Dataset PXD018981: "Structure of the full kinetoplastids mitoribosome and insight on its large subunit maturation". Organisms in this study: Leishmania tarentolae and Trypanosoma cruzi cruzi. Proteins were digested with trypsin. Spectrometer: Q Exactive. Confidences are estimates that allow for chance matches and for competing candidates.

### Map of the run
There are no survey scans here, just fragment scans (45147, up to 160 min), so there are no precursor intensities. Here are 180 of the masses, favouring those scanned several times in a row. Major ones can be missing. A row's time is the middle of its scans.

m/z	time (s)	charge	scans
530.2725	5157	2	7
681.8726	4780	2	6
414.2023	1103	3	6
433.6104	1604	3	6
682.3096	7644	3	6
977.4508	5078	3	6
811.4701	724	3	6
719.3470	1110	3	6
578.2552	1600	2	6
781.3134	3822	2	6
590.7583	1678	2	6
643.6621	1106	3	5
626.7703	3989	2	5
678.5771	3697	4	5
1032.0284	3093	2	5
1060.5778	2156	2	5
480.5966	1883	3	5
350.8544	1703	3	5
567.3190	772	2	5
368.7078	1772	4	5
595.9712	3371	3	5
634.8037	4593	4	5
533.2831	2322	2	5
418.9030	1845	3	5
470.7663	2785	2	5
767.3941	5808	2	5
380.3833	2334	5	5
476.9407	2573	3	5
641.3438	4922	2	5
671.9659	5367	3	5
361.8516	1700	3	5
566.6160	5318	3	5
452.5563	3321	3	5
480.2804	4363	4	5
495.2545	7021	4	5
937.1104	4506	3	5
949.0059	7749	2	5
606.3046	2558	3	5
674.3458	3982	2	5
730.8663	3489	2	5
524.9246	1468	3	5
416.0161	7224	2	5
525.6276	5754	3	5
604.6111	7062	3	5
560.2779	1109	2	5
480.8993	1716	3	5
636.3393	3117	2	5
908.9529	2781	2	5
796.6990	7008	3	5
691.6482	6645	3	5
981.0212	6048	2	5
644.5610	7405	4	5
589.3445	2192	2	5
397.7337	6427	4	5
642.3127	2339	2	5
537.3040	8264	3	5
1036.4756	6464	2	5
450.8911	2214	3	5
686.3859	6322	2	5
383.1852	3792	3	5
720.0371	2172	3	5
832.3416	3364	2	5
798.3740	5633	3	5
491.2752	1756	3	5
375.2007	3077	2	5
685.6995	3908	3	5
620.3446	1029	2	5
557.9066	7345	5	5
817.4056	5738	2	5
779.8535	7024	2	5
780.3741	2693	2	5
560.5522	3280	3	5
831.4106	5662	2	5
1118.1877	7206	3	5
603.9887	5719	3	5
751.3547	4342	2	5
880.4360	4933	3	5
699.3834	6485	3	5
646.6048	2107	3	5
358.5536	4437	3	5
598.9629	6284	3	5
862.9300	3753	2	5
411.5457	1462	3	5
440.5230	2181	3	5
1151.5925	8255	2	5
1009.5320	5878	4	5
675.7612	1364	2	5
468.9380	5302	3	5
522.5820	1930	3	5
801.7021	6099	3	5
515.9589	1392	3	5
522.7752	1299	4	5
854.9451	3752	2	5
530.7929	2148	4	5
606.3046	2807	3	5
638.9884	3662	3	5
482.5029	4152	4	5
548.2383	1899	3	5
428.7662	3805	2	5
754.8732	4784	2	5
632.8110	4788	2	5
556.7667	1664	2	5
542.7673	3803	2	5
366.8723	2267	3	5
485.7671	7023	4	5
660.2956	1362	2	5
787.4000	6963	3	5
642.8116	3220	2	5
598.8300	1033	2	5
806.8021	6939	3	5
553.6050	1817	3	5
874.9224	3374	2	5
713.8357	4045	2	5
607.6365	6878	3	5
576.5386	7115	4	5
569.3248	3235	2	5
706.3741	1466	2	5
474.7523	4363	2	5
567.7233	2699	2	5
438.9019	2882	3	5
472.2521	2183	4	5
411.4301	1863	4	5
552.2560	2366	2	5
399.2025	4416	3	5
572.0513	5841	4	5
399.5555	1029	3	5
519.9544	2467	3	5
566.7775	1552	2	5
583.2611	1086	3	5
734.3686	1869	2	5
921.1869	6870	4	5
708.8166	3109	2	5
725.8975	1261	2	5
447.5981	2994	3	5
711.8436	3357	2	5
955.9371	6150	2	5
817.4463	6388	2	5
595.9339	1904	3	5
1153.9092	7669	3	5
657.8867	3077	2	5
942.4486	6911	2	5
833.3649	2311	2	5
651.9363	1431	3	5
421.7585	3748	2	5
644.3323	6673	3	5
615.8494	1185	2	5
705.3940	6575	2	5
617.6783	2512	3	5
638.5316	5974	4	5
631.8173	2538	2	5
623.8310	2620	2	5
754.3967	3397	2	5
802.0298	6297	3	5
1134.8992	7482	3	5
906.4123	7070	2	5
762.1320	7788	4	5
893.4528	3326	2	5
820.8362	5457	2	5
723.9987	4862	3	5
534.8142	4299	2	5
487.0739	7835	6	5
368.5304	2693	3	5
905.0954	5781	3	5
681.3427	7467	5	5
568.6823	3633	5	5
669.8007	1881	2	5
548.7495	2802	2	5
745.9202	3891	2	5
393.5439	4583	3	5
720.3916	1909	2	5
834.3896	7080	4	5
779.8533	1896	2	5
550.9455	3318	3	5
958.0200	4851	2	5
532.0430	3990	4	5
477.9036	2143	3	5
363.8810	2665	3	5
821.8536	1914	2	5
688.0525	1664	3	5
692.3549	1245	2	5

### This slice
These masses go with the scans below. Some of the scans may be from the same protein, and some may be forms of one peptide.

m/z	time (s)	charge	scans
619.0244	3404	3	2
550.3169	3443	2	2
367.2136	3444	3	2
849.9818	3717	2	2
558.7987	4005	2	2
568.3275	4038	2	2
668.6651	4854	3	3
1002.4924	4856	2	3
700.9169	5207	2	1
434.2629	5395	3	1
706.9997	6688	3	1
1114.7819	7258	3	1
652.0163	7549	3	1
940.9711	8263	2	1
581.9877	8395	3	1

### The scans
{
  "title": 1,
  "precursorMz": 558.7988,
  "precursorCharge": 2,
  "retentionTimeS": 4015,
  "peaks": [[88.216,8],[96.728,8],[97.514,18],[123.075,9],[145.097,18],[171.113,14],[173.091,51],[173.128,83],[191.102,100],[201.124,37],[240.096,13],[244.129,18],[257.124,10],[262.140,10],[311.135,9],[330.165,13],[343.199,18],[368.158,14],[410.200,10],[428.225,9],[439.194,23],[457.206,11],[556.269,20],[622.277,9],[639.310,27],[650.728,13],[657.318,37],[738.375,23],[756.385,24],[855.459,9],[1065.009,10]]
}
Potential peptides:
- TVEQQAVVATA [confident, 99%]
Ions assigned:
| m/z | ion |
|---|---|
| 171.11 | int(AV) |
| 173.09 | y2-H2O+ |
| 173.13 | a2+ |
| 191.10 | y2+ |
| 201.12 | b2+ |
| 244.13 | y3-H2O+ |
| 257.12 | int(QQ) |
| 262.14 | y3+ |
| 330.17 | b3+ |
| 343.20 | y4-H2O+ |
| 457.21 | int(EQQA) |
| 639.31 | b6-H2O+ |
| 657.32 | b6+ |
| 738.38 | b7-H2O+ |
| 756.39 | b7+ |
| 855.46 | b8+ |

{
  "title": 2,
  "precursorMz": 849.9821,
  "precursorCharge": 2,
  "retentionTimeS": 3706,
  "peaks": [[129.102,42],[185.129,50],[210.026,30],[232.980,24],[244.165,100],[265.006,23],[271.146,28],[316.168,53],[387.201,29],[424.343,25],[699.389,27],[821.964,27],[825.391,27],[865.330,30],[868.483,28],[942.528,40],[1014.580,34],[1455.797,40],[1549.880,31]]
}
Potential peptides:
- IAMLASVAGKDAAQKPK [fairly confident, 90%]
Ions assigned:
| m/z | ion |
|---|---|
| 129.10 | y1-H2O+ |
| 185.13 | b2+ |
| 244.17 | y2+ |
| 316.17 | b3+ |
| 868.48 | y8-NH3+ |
| 1455.80 | b15+ |

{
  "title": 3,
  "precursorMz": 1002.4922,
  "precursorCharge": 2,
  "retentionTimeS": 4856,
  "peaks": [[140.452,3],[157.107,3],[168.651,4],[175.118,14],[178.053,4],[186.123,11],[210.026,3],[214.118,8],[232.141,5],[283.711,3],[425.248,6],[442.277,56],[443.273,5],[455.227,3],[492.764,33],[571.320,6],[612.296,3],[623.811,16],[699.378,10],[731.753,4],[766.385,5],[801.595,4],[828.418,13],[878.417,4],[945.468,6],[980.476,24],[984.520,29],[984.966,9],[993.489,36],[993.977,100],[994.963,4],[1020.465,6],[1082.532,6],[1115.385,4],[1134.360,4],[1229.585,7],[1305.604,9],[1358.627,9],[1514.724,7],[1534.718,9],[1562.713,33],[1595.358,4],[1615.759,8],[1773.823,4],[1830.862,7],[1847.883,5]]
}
Potential peptides:
- NVGTTGVEFDREQEPIGR [confident, 99%]
Ions assigned:
| m/z | ion |
|---|---|
| 157.11 | y1-H2O+ |
| 175.12 | y1+ |
| 186.12 | a2+ |
| 214.12 | b2+ |
| 232.14 | y2+ |
| 425.25 | y4-NH3+ |
| 442.28 | y4+ |
| 455.23 | b5-H2O+ |
| 571.32 | y5+ |
| 612.30 | b7-NH3+ |
| 623.81 | y10++ |
| 699.38 | y6+ |
| 766.39 | y13++ |
| 828.42 | y7+ |
| 878.42 | b16-NH3++ |
| 945.47 | y17++ |
| 984.52 | y8+ |
| 993.49 | precursor-H2O++ |
| 993.98 | precursor-NH3++ |
| 1020.47 | b10+ |
| 1229.59 | y10-NH3+ |
| 1305.60 | b12+ |
| 1358.63 | y11-NH3+ |
| 1514.72 | y13-NH3+ |
| 1534.72 | a14+ |
| 1562.71 | b14+ |
| 1615.76 | y14-NH3+ |
| 1773.82 | y16-NH3+ |

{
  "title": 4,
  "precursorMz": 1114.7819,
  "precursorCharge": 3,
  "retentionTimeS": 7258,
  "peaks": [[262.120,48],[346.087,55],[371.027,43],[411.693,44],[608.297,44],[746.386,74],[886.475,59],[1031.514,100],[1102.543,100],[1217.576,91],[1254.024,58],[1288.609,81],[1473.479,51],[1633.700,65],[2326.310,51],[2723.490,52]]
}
Potential peptides:
- GFGEDDDVTNDVDDDVDDDADAGEVYAHEVK picked at isotope +1 [fairly confident, 90%]
Ions assigned:
| m/z | ion |
|---|---|
| 262.12 | b3+ |
| 346.09 | int(DDD) |
| 746.39 | y6+ |
| 1031.51 | y9+ |
| 1102.54 | y10+ |
| 1217.58 | y11+ |
| 1254.02 | y23++ |
| 1288.61 | y12+ |
| 1633.70 | y15+ |

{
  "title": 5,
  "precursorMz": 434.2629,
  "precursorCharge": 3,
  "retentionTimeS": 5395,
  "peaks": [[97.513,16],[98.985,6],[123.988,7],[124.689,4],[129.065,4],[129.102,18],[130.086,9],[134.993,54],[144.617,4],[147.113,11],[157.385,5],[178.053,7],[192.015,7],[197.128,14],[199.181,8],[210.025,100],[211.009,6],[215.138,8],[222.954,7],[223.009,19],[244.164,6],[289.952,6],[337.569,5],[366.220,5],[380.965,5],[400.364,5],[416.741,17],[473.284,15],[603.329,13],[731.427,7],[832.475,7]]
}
Potential peptides:
- ELLLTKEDLVK [confident, 99%]
Ions assigned:
| m/z | ion |
|---|---|
| 129.10 | y1-H2O+ |
| 130.09 | y1-NH3+ |
| 147.11 | y1+ |
| 215.14 | a2+ |
| 366.22 | y6++ |
| 416.74 | y7++ |
| 473.28 | y8++ |
| 603.33 | y5+ |
| 731.43 | y6+ |
| 832.48 | y7+ |

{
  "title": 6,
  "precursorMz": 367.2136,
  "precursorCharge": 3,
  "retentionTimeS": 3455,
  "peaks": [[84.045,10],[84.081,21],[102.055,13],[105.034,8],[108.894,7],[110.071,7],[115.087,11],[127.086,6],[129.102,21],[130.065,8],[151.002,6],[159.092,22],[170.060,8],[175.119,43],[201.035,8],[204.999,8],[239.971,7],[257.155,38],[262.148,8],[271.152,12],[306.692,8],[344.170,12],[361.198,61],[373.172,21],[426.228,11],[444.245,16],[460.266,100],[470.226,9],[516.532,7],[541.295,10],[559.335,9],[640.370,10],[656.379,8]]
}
Potential peptides:
- VKESPVVWR [confident, 98%]
Ions assigned:
| m/z | ion |
|---|---|
| 84.05 | imm E-H2O |
| 84.08 | imm K-NH3 |
| 102.06 | imm E |
| 159.09 | imm W |
| 175.12 | y1+ |
| 262.15 | b5-H2O++ |
| 271.15 | b5++ |
| 344.17 | y2-NH3+ |
| 361.20 | y2+ |
| 444.25 | b4+ |
| 460.27 | y3+ |
| 541.30 | b5+ |
| 559.34 | y4+ |
| 640.37 | b6+ |

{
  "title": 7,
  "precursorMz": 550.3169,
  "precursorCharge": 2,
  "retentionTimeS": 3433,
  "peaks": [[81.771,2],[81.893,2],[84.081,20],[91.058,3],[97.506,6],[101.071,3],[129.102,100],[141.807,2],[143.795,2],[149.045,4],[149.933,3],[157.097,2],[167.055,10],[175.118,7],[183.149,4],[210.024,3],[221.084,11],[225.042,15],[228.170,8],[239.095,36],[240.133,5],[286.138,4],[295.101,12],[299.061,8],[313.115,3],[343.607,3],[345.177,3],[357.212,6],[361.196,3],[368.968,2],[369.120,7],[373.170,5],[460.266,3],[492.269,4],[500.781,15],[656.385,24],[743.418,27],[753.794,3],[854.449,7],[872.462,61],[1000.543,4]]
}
Same neutral mass as scan 6, at another charge and at about the same time. Shared peaks include scan 6's y1+, y2+ and y3+.
Potential peptides:
- VKESPVVWR [confident, 99%]
Ions assigned:
| m/z | ion |
|---|---|
| 84.08 | imm K-NH3 |
| 175.12 | y1+ |
| 228.17 | b2+ |
| 345.18 | int(KES) |
| 357.21 | b3+ |
| 361.20 | y2+ |
| 460.27 | y3+ |
| 492.27 | y8-NH3++ |
| 500.78 | y8++ |
| 656.39 | y5+ |
| 743.42 | y6+ |
| 854.45 | y7-H2O+ |
| 872.46 | y7+ |

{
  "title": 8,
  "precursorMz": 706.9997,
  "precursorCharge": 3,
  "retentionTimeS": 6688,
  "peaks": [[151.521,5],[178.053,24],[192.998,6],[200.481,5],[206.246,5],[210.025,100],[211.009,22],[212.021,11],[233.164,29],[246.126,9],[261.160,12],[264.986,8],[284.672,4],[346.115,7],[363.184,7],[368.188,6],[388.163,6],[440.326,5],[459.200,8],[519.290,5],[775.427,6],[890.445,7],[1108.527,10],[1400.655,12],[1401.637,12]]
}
Potential peptides:
- FLANC(+57.02)IYESMDANVKSEK [fairly confident, 90%]
Ions assigned:
| m/z | ion |
|---|---|
| 233.16 | a2+ |
| 261.16 | b2+ |
| 346.12 | int(ANC(+57.02)) |
| 363.18 | y3+ |
| 388.16 | int(NC(+57.02)I) |
| 459.20 | int(LANC(+57.02)) |
| 775.43 | y7+ |
| 890.45 | y8+ |
| 1108.53 | y10+ |
| 1400.66 | y12+ |

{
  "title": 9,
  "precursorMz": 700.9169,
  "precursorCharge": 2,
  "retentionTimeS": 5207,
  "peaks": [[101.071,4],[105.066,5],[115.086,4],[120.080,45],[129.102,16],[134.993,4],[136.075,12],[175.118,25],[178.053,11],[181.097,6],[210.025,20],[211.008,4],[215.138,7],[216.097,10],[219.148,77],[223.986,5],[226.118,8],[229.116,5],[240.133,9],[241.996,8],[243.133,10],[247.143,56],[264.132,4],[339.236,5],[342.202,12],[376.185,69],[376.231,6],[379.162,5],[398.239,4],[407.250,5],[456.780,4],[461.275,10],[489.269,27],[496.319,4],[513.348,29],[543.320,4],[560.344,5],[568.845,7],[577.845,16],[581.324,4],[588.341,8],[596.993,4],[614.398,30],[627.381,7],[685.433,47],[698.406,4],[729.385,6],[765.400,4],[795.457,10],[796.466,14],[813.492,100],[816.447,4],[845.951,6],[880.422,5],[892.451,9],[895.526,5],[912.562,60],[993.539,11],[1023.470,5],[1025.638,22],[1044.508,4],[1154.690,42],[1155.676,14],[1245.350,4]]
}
Potential peptides:
- FVELVQATPLKR [confident, 99%]
Ions assigned:
| m/z | ion |
|---|---|
| 101.07 | imm Q |
| 120.08 | imm F |
| 175.12 | y1+ |
| 215.14 | int(EL-CO) |
| 219.15 | a2+ |
| 229.12 | int(VE) |
| 243.13 | int(EL) |
| 247.14 | b2+ |
| 339.24 | int(PLK) |
| 342.20 | int(VEL) |
| 376.19 | b3+ |
| 407.25 | y7++ |
| 456.78 | y8++ |
| 461.28 | a4+ |
| 489.27 | b4+ |
| 496.32 | y4-NH3+ |
| 513.35 | y4+ |
| 560.34 | a5+ |
| 568.85 | y10-H2O++ |
| 577.85 | y10++ |
| 588.34 | b5+ |
| 614.40 | y5+ |
| 627.38 | y11++ |
| 685.43 | y6+ |
| 796.47 | y7-NH3+ |
| 813.49 | y7+ |
| 895.53 | y8-NH3+ |
| 912.56 | y8+ |
| 1025.64 | y9+ |
| 1154.69 | y10+ |

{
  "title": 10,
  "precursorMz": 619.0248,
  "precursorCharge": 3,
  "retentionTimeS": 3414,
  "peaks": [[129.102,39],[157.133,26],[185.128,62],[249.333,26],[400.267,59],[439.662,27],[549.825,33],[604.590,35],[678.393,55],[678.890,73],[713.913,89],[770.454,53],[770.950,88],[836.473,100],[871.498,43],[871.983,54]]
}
Potential peptides:
- IAMLASVAGKDAAQKPKR [fairly confident, 90%]
Ions assigned:
| m/z | ion |
|---|---|
| 157.13 | a2+ |
| 185.13 | b2+ |
| 400.27 | y3+ |
| 549.83 | y10++ |
| 678.39 | y13++ |
| 678.89 | y13++ M+1 |
| 713.91 | y14++ |
| 770.45 | y15++ |
| 770.95 | y15++ M+1 |
| 871.50 | y17++ |

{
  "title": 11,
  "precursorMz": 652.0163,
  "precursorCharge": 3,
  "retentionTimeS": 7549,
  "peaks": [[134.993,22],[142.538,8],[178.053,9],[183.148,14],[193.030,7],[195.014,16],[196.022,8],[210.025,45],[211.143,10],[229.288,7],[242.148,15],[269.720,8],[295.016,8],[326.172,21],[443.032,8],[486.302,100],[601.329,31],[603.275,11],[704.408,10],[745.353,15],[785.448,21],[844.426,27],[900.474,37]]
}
Potential peptides:
- IQMKEDVPLDALDPLTR [fairly confident, 90%]
Ions assigned:
| m/z | ion |
|---|---|
| 183.15 | int(PL-CO) |
| 211.14 | int(PL) |
| 242.15 | b2+ |
| 326.17 | int(PLD) |
| 486.30 | y4+ |
| 601.33 | y5+ |
| 745.35 | b6+ |
| 785.45 | y7+ |
| 844.43 | b7+ |
| 900.47 | y8+ |

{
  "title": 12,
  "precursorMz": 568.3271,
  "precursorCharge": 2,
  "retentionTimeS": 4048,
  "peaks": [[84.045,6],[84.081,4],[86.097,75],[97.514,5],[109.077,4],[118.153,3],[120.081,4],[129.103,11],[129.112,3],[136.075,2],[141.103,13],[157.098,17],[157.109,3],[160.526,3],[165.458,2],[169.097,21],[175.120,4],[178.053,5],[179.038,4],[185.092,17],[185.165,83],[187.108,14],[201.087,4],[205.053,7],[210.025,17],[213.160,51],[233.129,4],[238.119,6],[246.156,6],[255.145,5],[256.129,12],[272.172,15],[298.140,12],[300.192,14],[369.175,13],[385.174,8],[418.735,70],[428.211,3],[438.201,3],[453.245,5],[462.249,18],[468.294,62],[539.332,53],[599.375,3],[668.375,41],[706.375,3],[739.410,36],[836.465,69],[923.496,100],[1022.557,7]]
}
Potential peptides:
- IVSPAEAPVPR [confident, 99%]
Ions assigned:
| m/z | ion |
|---|---|
| 84.05 | imm E-H2O |
| 86.10 | imm L/I |
| 141.10 | int(PA-CO) |
| 157.10 | int(SP-CO) |
| 157.11 | y1-H2O+ |
| 169.10 | int(PA) |
| 175.12 | y1+ |
| 185.09 | int(SP) |
| 185.17 | a2+ |
| 187.11 | int(VS) |
| 201.09 | int(AE) |
| 213.16 | b2+ |
| 238.12 | int(SPA-H2O) |
| 255.15 | y2-NH3+ |
| 256.13 | int(SPA) |
| 272.17 | y2+ |
| 298.14 | int(PAE) |
| 300.19 | b3+ |
| 369.18 | int(PAEA) |
| 385.17 | int(SPAE) |
| 418.74 | y8++ |
| 453.25 | y9-H2O++ |
| 462.25 | y9++ |
| 468.29 | y4+ |
| 539.33 | y5+ |
| 739.41 | y7+ |
| 836.47 | y8+ |
| 923.50 | y9+ |
| 1022.56 | y10+ |

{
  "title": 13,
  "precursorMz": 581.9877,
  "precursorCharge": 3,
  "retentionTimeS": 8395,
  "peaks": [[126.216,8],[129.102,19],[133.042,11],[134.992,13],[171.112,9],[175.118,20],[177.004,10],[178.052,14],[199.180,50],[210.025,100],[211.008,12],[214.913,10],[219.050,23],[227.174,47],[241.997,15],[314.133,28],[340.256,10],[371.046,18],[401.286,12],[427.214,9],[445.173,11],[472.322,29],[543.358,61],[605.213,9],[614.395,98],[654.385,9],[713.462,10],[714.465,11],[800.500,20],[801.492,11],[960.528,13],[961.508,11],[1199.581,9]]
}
Potential peptides:
- LILPTDMC(+57.02)SVAAALLR [confident, 99%]
Ions assigned:
| m/z | ion |
|---|---|
| 133.04 | imm C(cam) |
| 171.11 | int(VA) |
| 175.12 | y1+ |
| 199.18 | a2+ |
| 227.17 | b2+ |
| 314.13 | int(PTD) |
| 340.26 | b3+ |
| 401.29 | y3+ |
| 427.21 | int(LPTD) |
| 445.17 | int(PTDM) |
| 472.32 | y4+ |
| 543.36 | y5+ |
| 614.40 | y6+ |
| 713.46 | y7+ |
| 800.50 | y8+ |
| 960.53 | y9+ |

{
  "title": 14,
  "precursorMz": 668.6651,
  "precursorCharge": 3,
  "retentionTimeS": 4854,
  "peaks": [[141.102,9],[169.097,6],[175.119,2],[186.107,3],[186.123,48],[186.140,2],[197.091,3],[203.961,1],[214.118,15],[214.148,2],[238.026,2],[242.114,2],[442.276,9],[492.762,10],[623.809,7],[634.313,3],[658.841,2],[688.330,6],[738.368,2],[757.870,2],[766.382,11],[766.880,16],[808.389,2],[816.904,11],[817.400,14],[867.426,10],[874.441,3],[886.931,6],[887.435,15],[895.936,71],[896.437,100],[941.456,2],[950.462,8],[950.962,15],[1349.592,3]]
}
The same neutral mass as scan 3, in a different charge state and at about the same time. The peaks in common include that scan's b2+, y1+, y4+, y10++ and y13++.
Potential peptides:
- NVGTTGVEFDREQEPIGR [confident, 99%]
Ions assigned:
| m/z | ion |
|---|---|
| 175.12 | y1+ |
| 186.12 | a2+ |
| 197.09 | b2-NH3+ |
| 214.12 | b2+ |
| 442.28 | y4+ |
| 492.76 | y8++ |
| 623.81 | y10++ |
| 688.33 | y11++ |
| 757.87 | y13-NH3++ |
| 766.38 | y13++ |
| 766.88 | y13++ M+1 |
| 808.39 | y14-NH3++ |
| 816.90 | y14++ |
| 817.40 | y14++ M+1 |
| 867.43 | y15++ |
| 886.93 | b16++ |
| 887.44 | b9-H2O+ |
| 895.94 | y16++ |
| 896.44 | y16++ M+1 |

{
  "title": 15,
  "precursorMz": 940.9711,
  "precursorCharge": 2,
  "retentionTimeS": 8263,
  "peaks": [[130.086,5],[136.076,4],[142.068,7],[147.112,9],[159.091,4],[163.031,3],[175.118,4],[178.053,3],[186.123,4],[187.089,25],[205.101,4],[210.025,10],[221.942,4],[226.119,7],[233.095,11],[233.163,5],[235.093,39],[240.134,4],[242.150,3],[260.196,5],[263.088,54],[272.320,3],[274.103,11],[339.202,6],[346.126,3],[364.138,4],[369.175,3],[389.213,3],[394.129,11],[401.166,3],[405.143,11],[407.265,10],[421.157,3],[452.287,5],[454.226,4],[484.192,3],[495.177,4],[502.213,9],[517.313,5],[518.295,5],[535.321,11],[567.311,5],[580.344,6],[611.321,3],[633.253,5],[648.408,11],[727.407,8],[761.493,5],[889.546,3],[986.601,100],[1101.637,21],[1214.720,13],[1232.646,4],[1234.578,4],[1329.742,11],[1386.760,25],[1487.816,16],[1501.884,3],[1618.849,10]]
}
Potential peptides:
- MMMTGDLDPQLLQFIK [confident, 99%]
Ions assigned:
| m/z | ion |
|---|---|
| 130.09 | y1-NH3+ |
| 147.11 | y1+ |
| 205.10 | int(MT-CO) |
| 226.12 | int(PQ) |
| 233.10 | int(MT) |
| 235.09 | a2+ |
| 242.15 | int(QL) |
| 260.20 | y2+ |
| 263.09 | b2+ |
| 274.10 | int(TGD) |
| 339.20 | int(PQL) |
| 346.13 | int(MMT-H2O) |
| 364.14 | int(MMT) |
| 394.13 | b3+ |
| 401.17 | int(GDLD) |
| 405.14 | int(MTGD) |
| 407.27 | y3+ |
| 421.16 | int(MMTG) |
| 452.29 | int(PQLL) |
| 495.18 | b4+ |
| 517.31 | y4-H2O+ |
| 518.30 | y4-NH3+ |
| 535.32 | y4+ |
| 580.34 | int(PQLLQ) |
| 648.41 | y5+ |
| 761.49 | y6+ |
| 889.55 | y7+ |
| 986.60 | y8+ |
| 1101.64 | y9+ |
| 1214.72 | y10+ |
| 1329.74 | y11+ |
| 1386.76 | y12+ |
| 1487.82 | y13+ |
| 1618.85 | y14+ |

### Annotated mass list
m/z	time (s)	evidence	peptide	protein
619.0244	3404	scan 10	IAMLASVAGKDAAQKPKR	Putative mitochondrial RNA binding complex 1 subunit (A0A2V2WKQ8)
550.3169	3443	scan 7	VKESPVVWR	Putative mitochondrial RNA binding complex 1 subunit (A0A2V2WKQ8)
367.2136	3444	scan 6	VKESPVVWR	Putative mitochondrial RNA binding complex 1 subunit (A0A2V2WKQ8)
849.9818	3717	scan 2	IAMLASVAGKDAAQKPK	Putative mitochondrial RNA binding complex 1 subunit (A0A2V2WKQ8)
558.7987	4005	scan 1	TVEQQAVVATA	Putative mitochondrial RNA binding complex 1 subunit (A0A2V2WKQ8)
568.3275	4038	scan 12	IVSPAEAPVPR	Putative mitochondrial RNA binding complex 1 subunit (A0A2V2WKQ8)
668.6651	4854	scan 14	NVGTTGVEFDREQEPIGR	Uncharacterized protein (A0A640KFB9)
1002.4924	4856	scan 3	NVGTTGVEFDREQEPIGR	Uncharacterized protein (A0A640KFB9)
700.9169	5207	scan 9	FVELVQATPLKR	Putative mitochondrial RNA binding complex 1 subunit (A0A2V2WKQ8)
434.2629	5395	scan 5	ELLLTKEDLVK	Putative mitochondrial RNA binding complex 1 subunit (A0A2V2WKQ8)
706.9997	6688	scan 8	FLANC(+57.02)IYESMDANVKSEK	Putative mitochondrial RNA binding complex 1 subunit (A0A2V2WKQ8)
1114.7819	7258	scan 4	GFGEDDDVTNDVDDDVDDDADAGEVYAHEVK picked at isotope +1	Putative mitochondrial RNA binding complex 1 subunit (A0A2V2WKQ8)
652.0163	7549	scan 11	IQMKEDVPLDALDPLTR	Putative mitochondrial RNA binding complex 1 subunit (A0A2V2WKQ8)
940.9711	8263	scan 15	MMMTGDLDPQLLQFIK	Putative mitochondrial RNA binding complex 1 subunit (A0A2V2WKQ8)
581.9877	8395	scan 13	LILPTDMC(+57.02)SVAAALLR	Putative mitochondrial RNA binding complex 1 subunit (A0A2V2WKQ8)

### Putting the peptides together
- Scans 1, 2, 4, 5, 6, 7, 8, 9, 10, 11, 12, 13 and 15: 12 peptides of Putative mitochondrial RNA binding complex 1 subunit (C3747_81g28, A0A2V2WKQ8, Trypanosoma cruzi). These scans cover residues 260-277, 284-314, 435-452, 496-511, 610-620, 643-675, 838-869 and 886-896 of its 896 residues.